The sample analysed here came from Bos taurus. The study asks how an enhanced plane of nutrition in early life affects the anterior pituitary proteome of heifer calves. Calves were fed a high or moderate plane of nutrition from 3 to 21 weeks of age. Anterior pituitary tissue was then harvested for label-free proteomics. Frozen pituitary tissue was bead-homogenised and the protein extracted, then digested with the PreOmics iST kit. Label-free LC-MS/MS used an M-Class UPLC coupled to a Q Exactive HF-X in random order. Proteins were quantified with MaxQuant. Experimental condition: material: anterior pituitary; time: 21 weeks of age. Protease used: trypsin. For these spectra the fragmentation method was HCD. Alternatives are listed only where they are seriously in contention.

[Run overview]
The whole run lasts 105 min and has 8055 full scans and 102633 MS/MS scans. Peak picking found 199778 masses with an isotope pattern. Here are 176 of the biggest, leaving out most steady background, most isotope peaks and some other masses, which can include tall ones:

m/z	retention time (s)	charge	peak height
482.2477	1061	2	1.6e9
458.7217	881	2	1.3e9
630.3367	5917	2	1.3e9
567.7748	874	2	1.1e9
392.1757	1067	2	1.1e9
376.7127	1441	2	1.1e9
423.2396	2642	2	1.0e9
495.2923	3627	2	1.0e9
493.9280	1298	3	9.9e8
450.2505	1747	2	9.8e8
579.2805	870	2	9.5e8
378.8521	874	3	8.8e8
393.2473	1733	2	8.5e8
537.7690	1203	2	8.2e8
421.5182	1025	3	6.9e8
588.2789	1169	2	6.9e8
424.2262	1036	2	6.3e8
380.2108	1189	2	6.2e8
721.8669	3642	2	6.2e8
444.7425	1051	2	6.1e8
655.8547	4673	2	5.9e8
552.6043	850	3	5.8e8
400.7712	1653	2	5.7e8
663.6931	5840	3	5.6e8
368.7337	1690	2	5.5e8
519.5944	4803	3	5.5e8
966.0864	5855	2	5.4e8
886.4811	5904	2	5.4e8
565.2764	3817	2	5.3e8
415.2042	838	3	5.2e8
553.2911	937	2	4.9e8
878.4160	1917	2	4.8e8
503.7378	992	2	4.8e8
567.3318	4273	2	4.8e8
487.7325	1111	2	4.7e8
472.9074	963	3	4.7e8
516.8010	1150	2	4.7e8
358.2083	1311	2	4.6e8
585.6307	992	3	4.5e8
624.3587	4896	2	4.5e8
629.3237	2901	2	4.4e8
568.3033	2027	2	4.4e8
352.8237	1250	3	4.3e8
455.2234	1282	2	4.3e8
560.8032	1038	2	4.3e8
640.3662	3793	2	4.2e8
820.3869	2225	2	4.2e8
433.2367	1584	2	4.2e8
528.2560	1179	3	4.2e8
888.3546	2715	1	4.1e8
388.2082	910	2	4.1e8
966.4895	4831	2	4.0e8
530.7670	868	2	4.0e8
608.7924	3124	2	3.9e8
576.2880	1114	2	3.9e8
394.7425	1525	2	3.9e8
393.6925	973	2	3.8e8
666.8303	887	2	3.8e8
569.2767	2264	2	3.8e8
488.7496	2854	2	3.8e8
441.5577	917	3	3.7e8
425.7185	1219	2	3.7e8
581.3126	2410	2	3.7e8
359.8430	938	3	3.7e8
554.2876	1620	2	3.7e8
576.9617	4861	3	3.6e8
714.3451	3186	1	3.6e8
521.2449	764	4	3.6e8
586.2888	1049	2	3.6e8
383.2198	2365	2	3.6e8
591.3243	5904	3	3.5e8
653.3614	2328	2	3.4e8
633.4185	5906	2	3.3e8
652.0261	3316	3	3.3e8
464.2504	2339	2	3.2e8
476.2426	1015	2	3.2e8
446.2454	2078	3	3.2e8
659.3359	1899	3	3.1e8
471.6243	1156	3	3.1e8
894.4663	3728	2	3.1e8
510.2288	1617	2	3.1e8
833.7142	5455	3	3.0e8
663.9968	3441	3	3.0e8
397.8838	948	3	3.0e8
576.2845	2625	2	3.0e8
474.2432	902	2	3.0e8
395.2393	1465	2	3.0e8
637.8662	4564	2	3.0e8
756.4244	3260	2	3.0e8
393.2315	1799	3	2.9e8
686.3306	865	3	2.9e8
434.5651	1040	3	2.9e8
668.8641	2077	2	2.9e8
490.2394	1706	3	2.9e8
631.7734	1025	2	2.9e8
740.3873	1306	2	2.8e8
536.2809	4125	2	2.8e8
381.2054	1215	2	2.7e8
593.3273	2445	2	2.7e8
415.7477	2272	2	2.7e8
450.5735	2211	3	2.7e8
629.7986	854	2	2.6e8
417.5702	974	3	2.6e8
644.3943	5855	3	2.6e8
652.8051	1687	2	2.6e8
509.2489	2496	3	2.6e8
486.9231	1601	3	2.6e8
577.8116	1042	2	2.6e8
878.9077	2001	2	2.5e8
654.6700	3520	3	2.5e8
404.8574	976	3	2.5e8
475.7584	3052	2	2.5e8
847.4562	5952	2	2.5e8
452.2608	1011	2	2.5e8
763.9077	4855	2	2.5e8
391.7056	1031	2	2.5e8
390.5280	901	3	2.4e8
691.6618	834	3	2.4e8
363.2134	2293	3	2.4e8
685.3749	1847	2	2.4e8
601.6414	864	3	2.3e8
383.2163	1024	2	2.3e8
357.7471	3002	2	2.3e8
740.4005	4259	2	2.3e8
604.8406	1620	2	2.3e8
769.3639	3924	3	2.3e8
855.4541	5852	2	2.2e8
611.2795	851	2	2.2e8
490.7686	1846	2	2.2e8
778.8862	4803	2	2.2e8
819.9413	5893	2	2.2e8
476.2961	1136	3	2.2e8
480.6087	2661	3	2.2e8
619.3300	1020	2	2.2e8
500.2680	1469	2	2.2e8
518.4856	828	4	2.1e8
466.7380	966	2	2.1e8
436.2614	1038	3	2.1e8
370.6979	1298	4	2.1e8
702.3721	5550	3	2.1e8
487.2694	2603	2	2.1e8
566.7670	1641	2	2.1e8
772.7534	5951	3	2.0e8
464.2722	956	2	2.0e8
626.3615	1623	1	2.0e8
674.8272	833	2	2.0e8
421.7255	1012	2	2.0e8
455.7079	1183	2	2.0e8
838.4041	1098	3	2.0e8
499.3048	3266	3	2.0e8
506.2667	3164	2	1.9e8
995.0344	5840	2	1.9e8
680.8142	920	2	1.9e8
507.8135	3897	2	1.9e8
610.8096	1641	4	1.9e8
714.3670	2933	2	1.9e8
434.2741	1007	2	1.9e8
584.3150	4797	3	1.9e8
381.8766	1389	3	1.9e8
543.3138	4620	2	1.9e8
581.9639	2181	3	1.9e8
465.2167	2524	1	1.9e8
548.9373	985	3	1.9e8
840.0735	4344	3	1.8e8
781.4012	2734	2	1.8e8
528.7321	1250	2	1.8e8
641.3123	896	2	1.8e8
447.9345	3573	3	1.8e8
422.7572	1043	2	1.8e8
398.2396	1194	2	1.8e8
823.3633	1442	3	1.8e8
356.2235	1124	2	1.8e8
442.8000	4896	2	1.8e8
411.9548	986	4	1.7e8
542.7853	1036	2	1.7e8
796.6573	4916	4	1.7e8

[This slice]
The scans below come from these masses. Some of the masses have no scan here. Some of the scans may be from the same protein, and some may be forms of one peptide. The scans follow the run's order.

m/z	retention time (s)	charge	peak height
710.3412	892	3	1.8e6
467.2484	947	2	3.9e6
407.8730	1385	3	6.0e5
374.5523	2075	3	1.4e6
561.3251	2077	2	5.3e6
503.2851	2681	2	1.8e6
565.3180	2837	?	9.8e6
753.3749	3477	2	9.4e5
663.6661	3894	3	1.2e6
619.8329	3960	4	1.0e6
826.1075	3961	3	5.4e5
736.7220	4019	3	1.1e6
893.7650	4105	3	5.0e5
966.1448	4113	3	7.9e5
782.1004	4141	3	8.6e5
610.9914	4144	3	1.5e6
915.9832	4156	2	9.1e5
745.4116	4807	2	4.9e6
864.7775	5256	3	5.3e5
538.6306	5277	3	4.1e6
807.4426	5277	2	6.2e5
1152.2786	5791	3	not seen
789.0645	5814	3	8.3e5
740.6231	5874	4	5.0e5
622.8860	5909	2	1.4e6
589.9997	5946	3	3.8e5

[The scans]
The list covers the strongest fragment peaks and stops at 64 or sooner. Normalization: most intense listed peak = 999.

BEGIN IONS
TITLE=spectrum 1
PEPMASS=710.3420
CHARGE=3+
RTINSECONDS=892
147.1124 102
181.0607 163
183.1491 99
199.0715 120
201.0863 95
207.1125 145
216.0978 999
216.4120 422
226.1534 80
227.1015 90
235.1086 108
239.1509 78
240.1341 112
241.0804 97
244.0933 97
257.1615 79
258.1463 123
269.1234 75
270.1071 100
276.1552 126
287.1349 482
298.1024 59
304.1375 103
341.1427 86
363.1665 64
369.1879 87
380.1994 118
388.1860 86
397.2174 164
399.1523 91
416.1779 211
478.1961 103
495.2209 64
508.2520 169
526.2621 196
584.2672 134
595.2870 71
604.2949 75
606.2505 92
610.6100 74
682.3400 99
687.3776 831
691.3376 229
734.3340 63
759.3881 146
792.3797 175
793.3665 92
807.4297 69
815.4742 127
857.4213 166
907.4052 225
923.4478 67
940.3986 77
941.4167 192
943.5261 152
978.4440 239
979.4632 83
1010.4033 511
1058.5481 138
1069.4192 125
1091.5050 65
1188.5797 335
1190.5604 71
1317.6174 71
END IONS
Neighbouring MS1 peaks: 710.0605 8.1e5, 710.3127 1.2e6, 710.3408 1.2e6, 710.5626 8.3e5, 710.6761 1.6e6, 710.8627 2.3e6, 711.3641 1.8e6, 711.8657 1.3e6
Suggested sequence: SQAEPGNKEPLADTSSNQQK (99%)
From: YLP motif-containing protein 1 (YLPM1, E1BGC5)
Fragment assignments: {"147.1124": "y1", "199.0715": "b2-NH3", "201.0863": "int. AE", "216.0978": "b2", "227.1015": "int. EP", "257.1615": "y2-H2O", "258.1463": "y2-NH3", "269.1234": "b3-H2O", "270.1071": "b3-NH3", "287.1349": "b3", "388.1860": "y7-NH3 2+", "397.2174": "int. PGNK", "399.1523": "b4-NH3", "416.1779": "b4", "495.2209": "b5-H2O", "526.2621": "int. PGNKE", "604.2949": "y5", "691.3376": "y6", "792.3797": "y7", "857.4213": "y16 2+", "907.4052": "y8", "941.4167": "b9", "978.4440": "y9", "1188.5797": "y11", "1317.6174": "y12"}

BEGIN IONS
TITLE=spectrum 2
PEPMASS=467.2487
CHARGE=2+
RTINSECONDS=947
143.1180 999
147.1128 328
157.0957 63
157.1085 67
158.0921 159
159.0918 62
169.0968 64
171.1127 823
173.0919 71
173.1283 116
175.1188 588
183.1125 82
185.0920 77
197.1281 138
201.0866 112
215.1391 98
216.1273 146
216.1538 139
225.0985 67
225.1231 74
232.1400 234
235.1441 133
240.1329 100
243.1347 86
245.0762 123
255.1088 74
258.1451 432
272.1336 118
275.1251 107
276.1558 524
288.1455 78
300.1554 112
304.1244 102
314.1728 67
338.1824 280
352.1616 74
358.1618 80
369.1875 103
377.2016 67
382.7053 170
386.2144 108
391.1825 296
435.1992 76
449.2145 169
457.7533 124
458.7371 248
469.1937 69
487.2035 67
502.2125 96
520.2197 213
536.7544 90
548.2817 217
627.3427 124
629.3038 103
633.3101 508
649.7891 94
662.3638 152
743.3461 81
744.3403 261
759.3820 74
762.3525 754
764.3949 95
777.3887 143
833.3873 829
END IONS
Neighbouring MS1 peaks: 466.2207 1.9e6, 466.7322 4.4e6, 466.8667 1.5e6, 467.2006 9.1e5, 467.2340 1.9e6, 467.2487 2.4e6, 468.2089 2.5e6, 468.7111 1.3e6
Suggested sequence: RDYIPNR (99%)
From: YLP motif-containing protein 1 (YLPM1, E1BGC5)
Fragment assignments: {"157.1085": "y1-H2O", "158.0921": "y1-NH3", "175.1188": "y1", "255.1088": "b2-NH3", "272.1336": "b2", "369.1875": "y3-NH3", "386.2144": "y3", "435.1992": "b3", "458.7371": "precursor-NH3 2+", "548.2817": "b4", "662.3638": "y5", "759.3820": "b6", "777.3887": "y6"}
Probably mixed in: VAELEDEK [z=2] - y1 147.1128, b2 171.1127, y2 276.1558, b3 300.1554, y3 391.1825, y5 633.3101, y6 762.3525, y7 833.3873

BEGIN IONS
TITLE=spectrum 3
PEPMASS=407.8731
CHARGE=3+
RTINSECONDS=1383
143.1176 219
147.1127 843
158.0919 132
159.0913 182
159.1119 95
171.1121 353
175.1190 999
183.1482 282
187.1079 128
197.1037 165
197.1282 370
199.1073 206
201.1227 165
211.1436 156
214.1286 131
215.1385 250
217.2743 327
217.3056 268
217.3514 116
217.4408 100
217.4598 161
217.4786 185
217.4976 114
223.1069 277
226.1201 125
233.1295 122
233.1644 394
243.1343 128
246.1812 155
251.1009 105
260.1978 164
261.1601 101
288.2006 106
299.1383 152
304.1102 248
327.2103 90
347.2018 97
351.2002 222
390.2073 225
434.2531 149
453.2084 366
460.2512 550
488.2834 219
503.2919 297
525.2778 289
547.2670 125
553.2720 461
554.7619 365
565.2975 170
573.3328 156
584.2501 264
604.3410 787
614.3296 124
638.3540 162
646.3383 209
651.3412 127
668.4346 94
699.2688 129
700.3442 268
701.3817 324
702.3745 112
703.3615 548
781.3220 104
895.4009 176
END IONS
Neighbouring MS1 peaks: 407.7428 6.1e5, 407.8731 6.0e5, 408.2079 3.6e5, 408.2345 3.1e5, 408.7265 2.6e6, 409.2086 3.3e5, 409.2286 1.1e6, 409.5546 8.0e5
Suggested sequence: IGRPVDMYDR (99%)
From: YLP motif-containing protein 1 (YLPM1, E1BGC5)
Fragment assignments: {"143.1176": "a2", "158.0919": "y1-NH3", "171.1121": "b2", "175.1190": "y1", "299.1383": "y7 3+", "327.2103": "b3", "453.2084": "y3", "554.7619": "y9 2+", "584.2501": "y4", "638.3540": "b6", "699.2688": "y5", "781.3220": "y6-NH3", "895.4009": "y7"}

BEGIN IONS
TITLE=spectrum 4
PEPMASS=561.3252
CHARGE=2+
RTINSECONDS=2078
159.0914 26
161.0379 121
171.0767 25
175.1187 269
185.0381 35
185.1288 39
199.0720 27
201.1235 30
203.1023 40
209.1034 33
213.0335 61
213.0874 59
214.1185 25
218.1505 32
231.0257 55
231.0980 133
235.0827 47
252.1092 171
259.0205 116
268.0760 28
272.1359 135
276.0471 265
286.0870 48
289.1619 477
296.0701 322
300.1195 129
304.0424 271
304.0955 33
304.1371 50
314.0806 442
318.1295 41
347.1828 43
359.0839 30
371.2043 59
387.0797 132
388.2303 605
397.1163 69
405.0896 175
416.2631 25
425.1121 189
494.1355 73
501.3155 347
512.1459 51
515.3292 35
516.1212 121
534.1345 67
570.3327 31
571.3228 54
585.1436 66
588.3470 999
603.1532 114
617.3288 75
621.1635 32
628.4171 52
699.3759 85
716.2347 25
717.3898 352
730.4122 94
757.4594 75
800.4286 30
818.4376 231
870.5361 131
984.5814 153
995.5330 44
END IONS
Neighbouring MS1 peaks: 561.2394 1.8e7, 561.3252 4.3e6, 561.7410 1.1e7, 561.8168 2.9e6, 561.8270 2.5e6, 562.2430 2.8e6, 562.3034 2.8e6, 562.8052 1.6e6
Suggested sequence: HNLEIVIQR (85%)
From: MHC lymphocyte antigen (MHC LA DQA alpha-5, Q30301)
Fragment assignments: {"175.1187": "y1", "235.0827": "b2-NH3", "252.1092": "b2", "347.1828": "b3-H2O", "416.2631": "y3", "515.3292": "y4", "628.4171": "y5", "757.4594": "y6", "870.5361": "y7", "984.5814": "y8"}

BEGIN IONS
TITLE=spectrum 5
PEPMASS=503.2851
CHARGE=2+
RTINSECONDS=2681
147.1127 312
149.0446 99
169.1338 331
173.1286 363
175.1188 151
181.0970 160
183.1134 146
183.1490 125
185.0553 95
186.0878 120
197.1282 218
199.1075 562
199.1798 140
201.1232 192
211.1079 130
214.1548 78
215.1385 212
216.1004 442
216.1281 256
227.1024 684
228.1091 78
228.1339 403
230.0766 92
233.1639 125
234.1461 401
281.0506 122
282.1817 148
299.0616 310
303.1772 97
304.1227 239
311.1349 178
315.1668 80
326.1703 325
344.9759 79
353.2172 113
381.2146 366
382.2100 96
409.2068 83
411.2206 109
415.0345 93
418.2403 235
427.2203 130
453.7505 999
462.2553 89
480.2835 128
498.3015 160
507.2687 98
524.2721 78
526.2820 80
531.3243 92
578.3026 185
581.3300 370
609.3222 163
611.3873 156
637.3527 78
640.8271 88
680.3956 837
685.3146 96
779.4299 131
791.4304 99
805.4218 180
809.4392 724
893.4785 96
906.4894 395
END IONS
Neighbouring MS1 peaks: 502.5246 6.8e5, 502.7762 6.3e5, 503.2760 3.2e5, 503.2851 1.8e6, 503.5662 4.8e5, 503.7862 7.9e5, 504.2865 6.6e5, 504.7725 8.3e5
Suggested sequence: VPEVTVFSK (99%)
From: MHC lymphocyte antigen (MHC LA DQA alpha-5, Q30301)
Fragment assignments: {"147.1127": "y1", "169.1338": "a2", "197.1282": "b2", "234.1461": "y2", "326.1703": "b3", "381.2146": "y3", "427.2203": "int. PEVT", "453.7505": "y8 2+", "480.2835": "y4", "526.2820": "b5", "581.3300": "y5", "680.3956": "y6", "791.4304": "y7-H2O", "809.4392": "y7", "906.4894": "y8"}

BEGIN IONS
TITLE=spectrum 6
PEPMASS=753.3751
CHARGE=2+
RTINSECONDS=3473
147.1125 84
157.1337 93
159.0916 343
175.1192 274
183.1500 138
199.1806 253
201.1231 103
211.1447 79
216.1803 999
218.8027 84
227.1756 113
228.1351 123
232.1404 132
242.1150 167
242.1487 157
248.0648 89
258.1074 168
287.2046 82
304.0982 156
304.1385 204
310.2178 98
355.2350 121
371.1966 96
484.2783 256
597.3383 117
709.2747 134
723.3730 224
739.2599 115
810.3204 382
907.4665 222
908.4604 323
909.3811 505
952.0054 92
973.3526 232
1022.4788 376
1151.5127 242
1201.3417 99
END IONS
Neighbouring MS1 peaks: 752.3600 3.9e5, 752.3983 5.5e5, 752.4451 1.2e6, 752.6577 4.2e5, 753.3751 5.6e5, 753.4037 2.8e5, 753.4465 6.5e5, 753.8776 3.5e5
Suggested sequence: LLQEIVTQC[Carbamidomethyl]MDR (99%)
From: Serine palmitoyltransferase 1 (SPTLC1, Q3MHG1)
Fragment assignments: {"175.1192": "y1", "199.1806": "a2", "227.1756": "b2", "355.2350": "b3", "484.2783": "b4", "709.2747": "y5", "810.3204": "y6", "909.3811": "y7", "1022.4788": "y8", "1151.5127": "y9"}

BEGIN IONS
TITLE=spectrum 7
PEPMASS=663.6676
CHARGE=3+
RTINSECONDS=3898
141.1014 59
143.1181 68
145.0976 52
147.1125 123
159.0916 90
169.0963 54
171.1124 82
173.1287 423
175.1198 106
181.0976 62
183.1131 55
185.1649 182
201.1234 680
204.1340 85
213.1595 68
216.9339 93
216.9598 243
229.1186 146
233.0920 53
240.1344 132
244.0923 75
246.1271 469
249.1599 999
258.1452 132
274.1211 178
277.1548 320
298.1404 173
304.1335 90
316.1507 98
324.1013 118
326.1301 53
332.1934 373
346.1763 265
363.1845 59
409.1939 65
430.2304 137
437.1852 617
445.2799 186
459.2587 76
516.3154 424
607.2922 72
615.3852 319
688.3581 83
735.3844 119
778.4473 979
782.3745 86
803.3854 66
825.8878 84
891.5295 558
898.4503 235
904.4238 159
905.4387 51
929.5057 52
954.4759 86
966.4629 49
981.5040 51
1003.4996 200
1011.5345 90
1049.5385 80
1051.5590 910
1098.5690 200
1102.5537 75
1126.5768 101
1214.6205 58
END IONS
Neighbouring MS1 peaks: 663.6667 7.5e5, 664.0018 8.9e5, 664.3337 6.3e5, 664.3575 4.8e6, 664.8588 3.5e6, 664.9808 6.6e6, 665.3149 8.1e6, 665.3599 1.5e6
Suggested sequence: LSGIAAENMVVTDVYNHR (90%)
From: Ubiquitin carboxyl-terminal hydrolase 4 (USP4, A6QR55)
Fragment assignments: {"173.1287": "a2", "175.1198": "y1", "183.1131": "b2-H2O", "201.1234": "b2", "240.1344": "b3-H2O", "258.1452": "b3", "409.1939": "y3-NH3", "688.3581": "y5", "803.3854": "y6", "904.4238": "y7", "1003.4996": "y8", "1102.5537": "y9"}
Probably mixed in: LYC[Carbamidomethyl]IYVAIGQK [z=2] - y1 147.1125, b2 277.1548, y3 332.1934, b3 437.1852, y4 445.2799, y5 516.3154, y6 615.3852, y7 778.4473, y8 891.5295, y9 1051.5590, y10 1214.6205

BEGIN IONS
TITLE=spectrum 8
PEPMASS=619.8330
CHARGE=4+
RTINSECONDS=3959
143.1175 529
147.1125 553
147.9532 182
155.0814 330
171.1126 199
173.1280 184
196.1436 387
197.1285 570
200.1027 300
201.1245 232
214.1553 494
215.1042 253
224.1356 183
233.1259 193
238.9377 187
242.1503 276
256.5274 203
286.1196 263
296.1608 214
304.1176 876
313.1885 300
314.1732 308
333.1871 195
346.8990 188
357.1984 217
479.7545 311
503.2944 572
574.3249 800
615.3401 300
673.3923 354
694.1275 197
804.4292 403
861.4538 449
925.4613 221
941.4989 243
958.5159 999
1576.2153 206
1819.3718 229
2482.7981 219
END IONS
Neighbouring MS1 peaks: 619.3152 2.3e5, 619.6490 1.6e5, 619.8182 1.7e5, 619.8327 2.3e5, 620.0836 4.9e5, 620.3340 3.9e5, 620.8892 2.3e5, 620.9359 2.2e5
Suggested sequence: QLAQIGDRLEGSIHPGMVAGLASR (90%)
From: BH3-interacting domain death agonist (BID, F6QP63)
Fragment assignments: {"143.1175": "int. IG-CO", "155.0814": "int. PG", "171.1126": "int. IG", "200.1027": "int. AQ", "214.1553": "a2", "224.1356": "b2-H2O", "242.1503": "b2", "286.1196": "int. PGM", "296.1608": "b3-NH3", "313.1885": "b3", "333.1871": "y3", "479.7545": "y10 2+", "503.2944": "y5", "574.3249": "y6", "615.3401": "precursor-H2O 4+", "673.3923": "y7", "804.4292": "y8", "861.4538": "y9", "941.4989": "y10-NH3", "958.5159": "y10"}

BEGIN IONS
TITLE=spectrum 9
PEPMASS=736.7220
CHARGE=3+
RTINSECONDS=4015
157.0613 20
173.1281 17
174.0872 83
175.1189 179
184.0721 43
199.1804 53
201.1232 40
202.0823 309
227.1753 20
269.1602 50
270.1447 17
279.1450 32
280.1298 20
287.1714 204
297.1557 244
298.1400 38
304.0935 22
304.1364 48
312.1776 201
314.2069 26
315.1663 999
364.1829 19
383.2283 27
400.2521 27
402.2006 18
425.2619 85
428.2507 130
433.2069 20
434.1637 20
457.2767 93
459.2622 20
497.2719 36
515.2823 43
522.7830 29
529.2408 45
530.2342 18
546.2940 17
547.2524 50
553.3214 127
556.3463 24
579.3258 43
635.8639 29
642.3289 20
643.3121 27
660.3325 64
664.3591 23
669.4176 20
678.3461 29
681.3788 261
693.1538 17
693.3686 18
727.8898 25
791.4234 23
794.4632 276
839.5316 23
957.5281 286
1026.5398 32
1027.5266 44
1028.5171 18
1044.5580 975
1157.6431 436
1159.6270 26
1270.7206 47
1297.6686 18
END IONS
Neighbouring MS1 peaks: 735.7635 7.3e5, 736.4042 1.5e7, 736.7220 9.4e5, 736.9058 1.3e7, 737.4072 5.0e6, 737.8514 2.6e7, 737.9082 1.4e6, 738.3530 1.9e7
Suggested sequence: SGGLLPDPPRSSYLEGPRGPR (55%)
From: YLP motif-containing protein 1 (YLPM1, E1BGC5), if the peptide is right
Fragment assignments: {"174.0872": "a3", "175.1189": "y1", "184.0721": "b3-H2O", "199.1804": "int. LL-CO", "202.0823": "b3", "227.1753": "int. LL", "287.1714": "a4", "297.1557": "b4-H2O", "315.1663": "b4", "400.2521": "a5", "428.2507": "b5", "522.7830": "y9 2+", "1026.5398": "y9-H2O", "1027.5266": "y9-NH3", "1044.5580": "y9"}

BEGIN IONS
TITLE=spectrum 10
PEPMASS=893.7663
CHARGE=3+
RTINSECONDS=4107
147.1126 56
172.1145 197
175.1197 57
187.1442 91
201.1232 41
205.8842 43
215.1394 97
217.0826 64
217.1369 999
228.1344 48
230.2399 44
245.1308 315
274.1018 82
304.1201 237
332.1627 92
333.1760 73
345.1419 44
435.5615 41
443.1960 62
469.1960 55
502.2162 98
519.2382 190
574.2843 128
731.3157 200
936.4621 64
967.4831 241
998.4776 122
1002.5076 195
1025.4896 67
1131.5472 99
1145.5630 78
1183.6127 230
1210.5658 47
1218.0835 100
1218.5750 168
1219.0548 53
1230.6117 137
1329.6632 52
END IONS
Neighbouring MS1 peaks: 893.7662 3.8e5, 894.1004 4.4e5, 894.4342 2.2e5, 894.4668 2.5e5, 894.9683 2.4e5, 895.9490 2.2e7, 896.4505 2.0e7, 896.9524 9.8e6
Suggested sequence: MISEGLDPDLLERPDAPVPDGEGEK (90%)
From: WASH complex subunit 3 (WASHC3, Q05B58)
Fragment assignments: {"147.1126": "y1", "201.1232": "int. IS", "217.0826": "int. SE", "217.1369": "a2", "245.1308": "b2", "274.1018": "int. SEG", "332.1627": "b3", "333.1760": "y3", "443.1960": "b4-H2O", "502.2162": "y5-NH3", "519.2382": "y5", "731.3157": "y7", "967.4831": "y18 2+", "998.4776": "y10", "1210.5658": "y12", "1218.0835": "y23 2+", "1218.5750": "y23 2+ isotope"}

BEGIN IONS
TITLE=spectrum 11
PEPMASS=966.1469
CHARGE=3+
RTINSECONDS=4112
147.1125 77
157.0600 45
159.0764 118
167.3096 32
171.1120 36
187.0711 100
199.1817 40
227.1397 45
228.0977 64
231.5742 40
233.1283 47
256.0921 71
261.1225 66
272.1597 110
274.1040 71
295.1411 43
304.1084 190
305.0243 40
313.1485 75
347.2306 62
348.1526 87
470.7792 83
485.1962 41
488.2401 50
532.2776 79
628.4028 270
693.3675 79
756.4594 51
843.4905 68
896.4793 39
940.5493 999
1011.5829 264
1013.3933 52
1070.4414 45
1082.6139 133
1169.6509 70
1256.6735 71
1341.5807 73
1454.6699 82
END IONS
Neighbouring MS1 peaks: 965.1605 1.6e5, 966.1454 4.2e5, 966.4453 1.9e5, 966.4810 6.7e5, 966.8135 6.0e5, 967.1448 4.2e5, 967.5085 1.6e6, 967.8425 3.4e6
Suggested sequence: SALPYSSFSSEQGLGESSAAPSQPLATVK (99%)
From: YLP motif-containing protein 1 (YLPM1, E1BGC5)
Fragment assignments: {"147.1125": "y1", "159.0764": "b2", "171.1120": "int. GL", "187.0711": "int. GE", "233.1283": "int. PY-CO", "256.0921": "int. GES-H2O", "261.1225": "int. PY", "272.1597": "b3", "274.1040": "int. GES", "295.1411": "int. PSQ-H2O", "313.1485": "int. PSQ", "347.2306": "y3", "348.1526": "int. PYS", "470.7792": "y9 2+", "532.2776": "b5", "628.4028": "y6", "693.3675": "y14 2+", "756.4594": "y7", "843.4905": "y8", "940.5493": "y9", "1011.5829": "y10", "1082.6139": "y11", "1169.6509": "y12", "1256.6735": "y13", "1341.5807": "b13", "1454.6699": "b14"}

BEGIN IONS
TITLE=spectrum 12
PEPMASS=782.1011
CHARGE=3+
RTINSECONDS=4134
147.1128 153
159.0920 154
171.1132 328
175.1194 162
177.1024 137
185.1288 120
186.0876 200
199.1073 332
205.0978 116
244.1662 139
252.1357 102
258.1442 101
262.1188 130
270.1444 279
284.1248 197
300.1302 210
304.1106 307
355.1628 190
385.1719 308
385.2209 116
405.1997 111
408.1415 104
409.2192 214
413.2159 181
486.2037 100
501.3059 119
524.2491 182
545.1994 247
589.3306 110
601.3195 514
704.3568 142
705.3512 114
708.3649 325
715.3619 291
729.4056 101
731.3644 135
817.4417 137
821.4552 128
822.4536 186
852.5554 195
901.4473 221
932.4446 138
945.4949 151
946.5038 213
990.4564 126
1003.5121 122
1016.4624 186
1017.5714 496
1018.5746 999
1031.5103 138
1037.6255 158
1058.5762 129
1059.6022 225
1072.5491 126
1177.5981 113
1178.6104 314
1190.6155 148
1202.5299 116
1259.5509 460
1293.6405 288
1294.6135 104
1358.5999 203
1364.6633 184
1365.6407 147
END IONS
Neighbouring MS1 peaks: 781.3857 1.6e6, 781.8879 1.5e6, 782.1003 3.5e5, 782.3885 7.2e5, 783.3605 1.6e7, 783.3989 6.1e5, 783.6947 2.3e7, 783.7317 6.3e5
Suggested sequence: SRPSSTSTGAVLYGQPLLVSVPK (90%)
From: Ubiquitin carboxyl-terminal hydrolase 4 (USP4, A6QR55)
Fragment assignments: {"147.1128": "y1", "244.1662": "y2", "852.5554": "y8", "932.4446": "b10", "1003.5121": "a11", "1031.5103": "b11", "1037.6255": "y10"}
Probably mixed in: EGSVMLQIDVDTVR [z=2] - y1 175.1194, y5 589.3306, y6 704.3568, y7 817.4417, y8 945.4949

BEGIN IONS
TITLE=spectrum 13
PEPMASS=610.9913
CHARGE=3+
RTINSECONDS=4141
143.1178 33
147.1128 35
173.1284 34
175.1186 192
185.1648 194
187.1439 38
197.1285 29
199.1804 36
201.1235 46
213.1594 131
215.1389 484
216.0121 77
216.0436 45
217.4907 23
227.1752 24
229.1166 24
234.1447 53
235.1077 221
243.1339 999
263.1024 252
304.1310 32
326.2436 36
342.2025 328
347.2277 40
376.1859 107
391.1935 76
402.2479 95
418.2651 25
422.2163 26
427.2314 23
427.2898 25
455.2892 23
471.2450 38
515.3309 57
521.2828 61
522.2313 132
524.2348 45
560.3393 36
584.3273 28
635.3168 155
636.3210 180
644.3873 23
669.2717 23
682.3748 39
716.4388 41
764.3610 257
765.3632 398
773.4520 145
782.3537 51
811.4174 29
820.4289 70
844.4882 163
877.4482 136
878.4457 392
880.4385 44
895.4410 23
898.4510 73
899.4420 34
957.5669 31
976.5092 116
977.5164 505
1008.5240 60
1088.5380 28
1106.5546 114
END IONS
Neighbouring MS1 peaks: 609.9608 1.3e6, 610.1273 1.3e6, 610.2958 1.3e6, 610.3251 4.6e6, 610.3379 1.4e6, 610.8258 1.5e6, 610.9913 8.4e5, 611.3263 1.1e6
Suggested sequence: NGHLVIEGISETSFLSK (90%)
From: MHC lymphocyte antigen (MHC LA DQA alpha-5, Q30301)
Fragment assignments: {"147.1128": "y1", "234.1447": "y2", "347.2277": "y3", "422.2163": "b4", "521.2828": "b5", "682.3748": "y6", "811.4174": "y7", "820.4289": "b8", "880.4385": "y8-H2O", "898.4510": "y8"}
Probably mixed in: IEVIEIMTDR [z=2] - y1 175.1186, b2 243.1339, b3 342.2025, y3 391.1935, b4 455.2892, y4 522.2313, b5 584.3273, y5 635.3168, y6 764.3610, y7 877.4482, y8 976.5092

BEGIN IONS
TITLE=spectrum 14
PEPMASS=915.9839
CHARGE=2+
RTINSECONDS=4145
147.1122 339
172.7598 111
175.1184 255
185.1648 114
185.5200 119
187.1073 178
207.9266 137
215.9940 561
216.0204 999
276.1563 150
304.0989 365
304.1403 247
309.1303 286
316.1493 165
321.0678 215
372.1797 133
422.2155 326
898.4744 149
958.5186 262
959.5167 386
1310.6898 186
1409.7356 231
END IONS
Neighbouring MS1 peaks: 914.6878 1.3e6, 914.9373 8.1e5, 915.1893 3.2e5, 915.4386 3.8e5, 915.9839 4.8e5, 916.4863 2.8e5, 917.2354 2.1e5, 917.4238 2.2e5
Suggested sequence: NGHLVIEGISETSFLSK (90%)
From: MHC lymphocyte antigen (MHC LA DQA alpha-5, Q30301)
Fragment assignments: {"147.1122": "y1", "309.1303": "b3", "422.2155": "b4", "1310.6898": "y12", "1409.7356": "y13"}

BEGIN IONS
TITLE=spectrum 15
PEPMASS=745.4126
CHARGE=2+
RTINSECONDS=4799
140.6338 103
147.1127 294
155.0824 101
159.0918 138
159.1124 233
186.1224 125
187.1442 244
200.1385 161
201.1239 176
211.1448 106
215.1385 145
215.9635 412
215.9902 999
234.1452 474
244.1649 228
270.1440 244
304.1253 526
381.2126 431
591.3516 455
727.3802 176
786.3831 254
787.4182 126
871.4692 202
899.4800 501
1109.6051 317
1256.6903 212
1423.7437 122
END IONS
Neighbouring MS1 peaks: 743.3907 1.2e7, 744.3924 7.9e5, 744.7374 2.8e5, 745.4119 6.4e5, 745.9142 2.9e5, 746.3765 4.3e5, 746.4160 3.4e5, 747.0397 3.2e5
Suggested sequence: RETVWNLPLFSK (90%)
From: MHC lymphocyte antigen (MHC LA DQA alpha-5, Q30301)
Fragment assignments: {"147.1127": "y1", "159.0918": "imm W", "201.1239": "int. TV", "211.1448": "int. LP", "234.1452": "y2", "381.2126": "y3", "591.3516": "y5", "786.3831": "b6", "899.4800": "b7", "1109.6051": "b9", "1256.6903": "b10"}

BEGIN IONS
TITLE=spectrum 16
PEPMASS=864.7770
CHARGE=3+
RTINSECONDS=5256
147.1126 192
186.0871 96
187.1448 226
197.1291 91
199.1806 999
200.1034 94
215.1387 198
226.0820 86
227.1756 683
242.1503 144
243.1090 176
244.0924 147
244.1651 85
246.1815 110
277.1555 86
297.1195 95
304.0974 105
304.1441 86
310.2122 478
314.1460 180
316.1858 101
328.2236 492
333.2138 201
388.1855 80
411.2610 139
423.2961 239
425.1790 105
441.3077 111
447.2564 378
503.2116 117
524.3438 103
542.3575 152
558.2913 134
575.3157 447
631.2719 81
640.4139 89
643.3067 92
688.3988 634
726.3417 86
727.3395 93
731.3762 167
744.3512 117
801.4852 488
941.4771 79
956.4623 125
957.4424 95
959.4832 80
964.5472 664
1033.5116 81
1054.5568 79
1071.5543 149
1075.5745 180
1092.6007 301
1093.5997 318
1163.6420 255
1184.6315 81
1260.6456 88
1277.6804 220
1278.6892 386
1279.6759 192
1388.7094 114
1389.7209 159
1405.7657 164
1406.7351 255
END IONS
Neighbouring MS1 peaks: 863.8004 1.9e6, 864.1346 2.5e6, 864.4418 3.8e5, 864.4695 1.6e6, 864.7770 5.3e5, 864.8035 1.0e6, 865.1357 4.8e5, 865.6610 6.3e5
Suggested sequence: RLFTFSLVNSYGTADINSLATDGK picked at isotope +2 (30%)
From: Ubiquitin carboxyl-terminal hydrolase 4 (USP4, A6QR55), if the peptide is right
Fragment assignments: {"147.1126": "y1", "941.4771": "b17-H2O 2+", "964.5472": "b8", "1033.5116": "y10"}

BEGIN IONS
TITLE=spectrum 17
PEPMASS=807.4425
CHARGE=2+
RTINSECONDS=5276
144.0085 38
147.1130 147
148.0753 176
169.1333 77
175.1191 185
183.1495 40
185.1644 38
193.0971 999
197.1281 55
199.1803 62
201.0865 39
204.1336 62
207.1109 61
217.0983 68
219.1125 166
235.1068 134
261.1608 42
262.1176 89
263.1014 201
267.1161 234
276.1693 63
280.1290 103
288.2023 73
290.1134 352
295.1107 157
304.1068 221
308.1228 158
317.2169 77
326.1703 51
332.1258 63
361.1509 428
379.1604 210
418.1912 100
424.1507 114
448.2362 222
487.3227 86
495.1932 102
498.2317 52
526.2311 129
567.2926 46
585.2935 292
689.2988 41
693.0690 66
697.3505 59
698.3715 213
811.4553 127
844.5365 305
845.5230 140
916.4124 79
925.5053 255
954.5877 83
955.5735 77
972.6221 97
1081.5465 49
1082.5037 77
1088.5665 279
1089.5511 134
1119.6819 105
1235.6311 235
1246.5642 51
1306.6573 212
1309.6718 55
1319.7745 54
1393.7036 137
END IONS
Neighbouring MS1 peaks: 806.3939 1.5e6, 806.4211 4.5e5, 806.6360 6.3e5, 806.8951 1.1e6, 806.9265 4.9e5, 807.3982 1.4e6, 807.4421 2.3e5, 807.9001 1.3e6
Suggested sequence: YMEAFKPFLGIGLK (99%)
From: Importin subunit beta-1 (KPNB1, E1BFV0)
Fragment assignments: {"147.1130": "y1", "267.1161": "a2", "295.1107": "b2", "317.2169": "y3", "424.1507": "b3", "487.3227": "y5", "495.1932": "b4", "844.5365": "y8", "972.6221": "y9", "1119.6819": "y10", "1319.7745": "y12"}

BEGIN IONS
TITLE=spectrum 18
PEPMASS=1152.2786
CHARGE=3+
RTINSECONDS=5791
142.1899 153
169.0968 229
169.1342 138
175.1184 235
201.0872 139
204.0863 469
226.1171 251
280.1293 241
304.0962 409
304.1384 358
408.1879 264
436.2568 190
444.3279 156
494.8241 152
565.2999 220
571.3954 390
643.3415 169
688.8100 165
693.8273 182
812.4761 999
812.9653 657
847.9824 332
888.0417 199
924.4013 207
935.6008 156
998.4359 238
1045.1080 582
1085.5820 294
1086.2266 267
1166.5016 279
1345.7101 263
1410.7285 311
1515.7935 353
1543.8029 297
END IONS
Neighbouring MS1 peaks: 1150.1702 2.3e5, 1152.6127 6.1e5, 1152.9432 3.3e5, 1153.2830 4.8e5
Suggested sequence: EAPAGPLEEDDLEPLALAPPPAPRPPQDLIGLR (90%)
From: Symplekin (SYMPK, E1BJF6)
Fragment assignments: {"175.1184": "y1", "201.0872": "b2", "226.1171": "int. PAG", "280.1293": "b3-H2O", "408.1879": "b5-H2O", "571.3954": "y5", "812.4761": "y15 2+", "847.9824": "y16 2+", "1045.1080": "y20 2+", "1085.5820": "y31 3+", "1345.7101": "y25 2+", "1543.8029": "y29 2+"}

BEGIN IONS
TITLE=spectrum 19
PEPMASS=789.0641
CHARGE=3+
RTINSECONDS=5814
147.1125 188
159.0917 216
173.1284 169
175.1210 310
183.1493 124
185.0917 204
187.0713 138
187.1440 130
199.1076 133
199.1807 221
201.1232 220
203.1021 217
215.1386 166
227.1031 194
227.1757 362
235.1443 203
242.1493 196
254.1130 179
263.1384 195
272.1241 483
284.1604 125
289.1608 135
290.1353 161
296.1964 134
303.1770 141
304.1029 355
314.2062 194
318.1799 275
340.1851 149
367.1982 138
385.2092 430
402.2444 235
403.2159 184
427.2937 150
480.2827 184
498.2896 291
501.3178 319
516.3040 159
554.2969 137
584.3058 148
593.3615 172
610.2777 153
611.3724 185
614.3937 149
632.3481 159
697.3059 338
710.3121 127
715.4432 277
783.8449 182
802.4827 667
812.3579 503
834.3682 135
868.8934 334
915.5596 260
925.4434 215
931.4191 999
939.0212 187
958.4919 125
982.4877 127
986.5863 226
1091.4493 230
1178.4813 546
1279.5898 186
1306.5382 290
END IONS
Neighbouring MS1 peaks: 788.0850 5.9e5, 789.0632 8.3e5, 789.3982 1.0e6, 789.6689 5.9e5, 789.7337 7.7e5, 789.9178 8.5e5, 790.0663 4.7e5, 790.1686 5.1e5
Suggested sequence: TTSLLLLGFLQSC[Carbamidomethyl]PHSC[Carbamidomethyl]FQR (99%)
From: BH3-interacting domain death agonist (BID, F6QP63)
Fragment assignments: {"173.1284": "int. SL-CO", "175.1210": "y1", "185.0917": "b2-H2O", "199.1807": "int. LL-CO", "201.1232": "int. SL", "203.1021": "b2", "227.1757": "int. LL", "242.1493": "int. LQ", "272.1241": "b3-H2O", "290.1353": "b3", "296.1964": "int. SLL-H2O", "303.1770": "y2", "314.2062": "int. SLL", "318.1799": "int. LGF", "385.2092": "b4-H2O", "403.2159": "b4", "427.2937": "int. SLLL", "498.2896": "b5-H2O", "516.3040": "b5", "610.2777": "y4", "611.3724": "b6-H2O", "697.3059": "y5", "710.3121": "y11 2+", "783.8449": "y12 2+", "812.3579": "y13 2+", "834.3682": "y6", "868.8934": "y14 2+", "925.4434": "y15 2+", "931.4191": "y7", "1091.4493": "y8", "1178.4813": "y9", "1306.5382": "y10"}

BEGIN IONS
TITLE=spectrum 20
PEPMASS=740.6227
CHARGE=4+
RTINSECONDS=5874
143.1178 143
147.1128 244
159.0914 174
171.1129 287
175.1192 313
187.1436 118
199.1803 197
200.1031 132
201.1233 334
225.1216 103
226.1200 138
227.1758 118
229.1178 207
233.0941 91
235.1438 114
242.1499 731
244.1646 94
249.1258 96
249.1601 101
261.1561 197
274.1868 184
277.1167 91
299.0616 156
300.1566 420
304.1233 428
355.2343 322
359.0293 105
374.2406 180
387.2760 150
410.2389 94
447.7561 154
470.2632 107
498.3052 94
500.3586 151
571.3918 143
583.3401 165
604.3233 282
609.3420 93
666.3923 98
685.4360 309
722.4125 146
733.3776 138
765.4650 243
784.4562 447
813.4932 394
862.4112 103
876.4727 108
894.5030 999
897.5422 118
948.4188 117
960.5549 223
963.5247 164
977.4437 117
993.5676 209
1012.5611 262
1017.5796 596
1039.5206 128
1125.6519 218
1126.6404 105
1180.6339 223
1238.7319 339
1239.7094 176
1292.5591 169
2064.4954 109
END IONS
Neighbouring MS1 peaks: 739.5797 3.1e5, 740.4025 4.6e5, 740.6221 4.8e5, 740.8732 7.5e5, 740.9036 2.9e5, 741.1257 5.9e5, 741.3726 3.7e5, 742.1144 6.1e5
Suggested sequence: DLLRAPVEVAAQFEKWEDEETELNK (99%)
From: Cysteine--tRNA ligase, cytoplasmic (CARS1, A4FUC8)
Fragment assignments: {"147.1128": "y1", "159.0914": "imm W", "201.1233": "a2", "229.1178": "b2", "242.1499": "int. VAA", "261.1561": "y2", "374.2406": "y3", "447.7561": "b8 2+", "498.3052": "b4", "604.3233": "y5", "666.3923": "b6", "733.3776": "y6", "765.4650": "b7", "862.4112": "y7", "894.5030": "b8", "948.4188": "y15 2+", "977.4437": "y8", "993.5676": "b9", "1292.5591": "y10"}
Probably mixed in: LGEYGFQNALIVR [z=2] - b2 171.1129, y1 175.1192, y2 274.1868, b3 300.1566, y4 500.3586, y5 571.3918, y6 685.4360, y7 813.4932, y9 1017.5796

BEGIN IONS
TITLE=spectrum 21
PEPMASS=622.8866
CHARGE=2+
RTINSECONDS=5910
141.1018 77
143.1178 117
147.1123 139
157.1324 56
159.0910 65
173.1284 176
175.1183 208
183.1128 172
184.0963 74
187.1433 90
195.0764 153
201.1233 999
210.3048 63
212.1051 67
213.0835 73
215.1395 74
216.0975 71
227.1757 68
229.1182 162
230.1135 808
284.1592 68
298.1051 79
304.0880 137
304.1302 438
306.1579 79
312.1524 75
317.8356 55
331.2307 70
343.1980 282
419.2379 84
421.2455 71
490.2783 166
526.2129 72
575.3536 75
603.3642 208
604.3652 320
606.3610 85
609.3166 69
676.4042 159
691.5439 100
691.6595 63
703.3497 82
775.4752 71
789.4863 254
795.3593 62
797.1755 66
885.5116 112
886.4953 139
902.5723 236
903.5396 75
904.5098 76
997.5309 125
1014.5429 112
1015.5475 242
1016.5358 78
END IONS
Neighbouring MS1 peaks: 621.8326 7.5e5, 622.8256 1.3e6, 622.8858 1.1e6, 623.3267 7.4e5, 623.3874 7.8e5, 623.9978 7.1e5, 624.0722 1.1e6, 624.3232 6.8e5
Suggested sequence: TQLLLTMLLAK (99%)
From: BH3-interacting domain death agonist (BID, F6QP63)
Fragment assignments: {"147.1123": "y1", "201.1233": "y2-NH3", "212.1051": "b2-H2O", "213.0835": "b2-NH3", "230.1135": "b2", "331.2307": "y3", "343.1980": "b3", "575.3536": "y5", "676.4042": "y6", "789.4863": "y7", "902.5723": "y8"}

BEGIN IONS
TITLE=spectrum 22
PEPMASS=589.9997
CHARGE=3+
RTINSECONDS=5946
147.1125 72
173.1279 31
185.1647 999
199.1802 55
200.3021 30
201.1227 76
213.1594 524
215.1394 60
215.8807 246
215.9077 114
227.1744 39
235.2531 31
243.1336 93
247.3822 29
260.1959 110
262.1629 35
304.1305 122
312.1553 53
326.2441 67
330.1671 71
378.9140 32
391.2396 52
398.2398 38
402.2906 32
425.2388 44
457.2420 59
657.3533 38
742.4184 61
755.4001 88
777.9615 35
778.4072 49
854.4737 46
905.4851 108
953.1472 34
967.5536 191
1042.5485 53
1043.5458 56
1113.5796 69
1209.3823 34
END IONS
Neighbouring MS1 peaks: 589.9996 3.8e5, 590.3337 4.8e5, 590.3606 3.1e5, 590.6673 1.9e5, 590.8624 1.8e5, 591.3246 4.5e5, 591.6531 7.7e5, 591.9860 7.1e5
Suggested sequence: VLLESIAHYLTHMLK (99%)
From: Cysteine--tRNA ligase, cytoplasmic (CARS1, A4FUC8)
Fragment assignments: {"147.1125": "y1", "173.1279": "int. SI-CO", "185.1647": "a2", "199.1802": "int. LL-CO", "201.1227": "int. SI", "213.1594": "b2", "215.1394": "int. LT", "227.1744": "int. LL", "243.1336": "int. LE", "260.1959": "y2", "312.1553": "int. LES-H2O", "326.2441": "b3", "330.1671": "int. LES", "391.2396": "y3", "657.3533": "y11 2+", "742.4184": "y6", "778.4072": "y13 2+", "905.4851": "y7", "1042.5485": "y8", "1043.5458": "y8 isotope", "1113.5796": "y9"}

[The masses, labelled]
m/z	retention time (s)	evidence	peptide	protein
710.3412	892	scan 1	SQAEPGNKEPLADTSSNQQK	YLPM1
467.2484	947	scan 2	RDYIPNR	YLPM1
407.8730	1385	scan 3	IGRPVDMYDR	YLPM1
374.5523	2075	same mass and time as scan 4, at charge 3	HNLEIVIQR	MHC LA DQA alpha-5
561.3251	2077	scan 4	HNLEIVIQR	MHC LA DQA alpha-5
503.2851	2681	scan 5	VPEVTVFSK	MHC LA DQA alpha-5
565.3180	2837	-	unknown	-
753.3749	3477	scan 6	LLQEIVTQC[Carbamidomethyl]MDR	SPTLC1
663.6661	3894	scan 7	LSGIAAENMVVTDVYNHR	USP4
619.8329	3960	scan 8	QLAQIGDRLEGSIHPGMVAGLASR	BID
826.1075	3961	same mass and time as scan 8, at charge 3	QLAQIGDRLEGSIHPGMVAGLASR	BID
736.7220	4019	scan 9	SGGLLPDPPRSSYLEGPRGPR (uncertain)	YLPM1, if the peptide is right
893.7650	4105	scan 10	MISEGLDPDLLERPDAPVPDGEGEK	WASHC3
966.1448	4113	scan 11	SALPYSSFSSEQGLGESSAAPSQPLATVK	YLPM1
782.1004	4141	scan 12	SRPSSTSTGAVLYGQPLLVSVPK	USP4
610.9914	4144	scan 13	NGHLVIEGISETSFLSK	MHC LA DQA alpha-5
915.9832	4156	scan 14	NGHLVIEGISETSFLSK	MHC LA DQA alpha-5
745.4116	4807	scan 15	RETVWNLPLFSK	MHC LA DQA alpha-5
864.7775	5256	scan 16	RLFTFSLVNSYGTADINSLATDGK picked at isotope +2 (only a guess)	USP4, if the peptide is right
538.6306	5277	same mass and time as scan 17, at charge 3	YMEAFKPFLGIGLK	KPNB1
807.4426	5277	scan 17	YMEAFKPFLGIGLK	KPNB1
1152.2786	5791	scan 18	EAPAGPLEEDDLEPLALAPPPAPRPPQDLIGLR	SYMPK
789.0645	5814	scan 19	TTSLLLLGFLQSC[Carbamidomethyl]PHSC[Carbamidomethyl]FQR	BID
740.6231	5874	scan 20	DLLRAPVEVAAQFEKWEDEETELNK	CARS1
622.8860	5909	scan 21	TQLLLTMLLAK	BID
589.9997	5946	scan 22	VLLESIAHYLTHMLK	CARS1

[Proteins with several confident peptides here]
- Scans 1, 2, 3 and 11: 4 peptides of YLP motif-containing protein 1 (YLPM1, E1BGC5). These scans cover residues 708-736, 855-874, 1292-1301 and 1386-1392 of its 2145 residues. Scan 9 may belong here too.
- Scans 4, 5, 13, 14 and 15: 4 peptides of MHC lymphocyte antigen (MHC LA DQA alpha-5, Q30301). These scans cover residues 39-50, 68-76, 86-94 and 124-140 of its 229 residues.
- Scans 7 and 12: 2 peptides of Ubiquitin carboxyl-terminal hydrolase 4 (USP4, A6QR55). These scans cover residues 525-542 and 589-611 of its 963 residues. Scan 16 may belong here too.
- Scans 8, 19 and 21: 3 peptides of BH3-interacting domain death agonist (BID, F6QP63). These scans cover residues 48-67, 119-142 and 177-187 of its 225 residues.
- Scans 20 and 22: 2 peptides of Cysteine--tRNA ligase, cytoplasmic (CARS1, A4FUC8). These scans cover residues 552-576 and 626-640 of its 832 residues.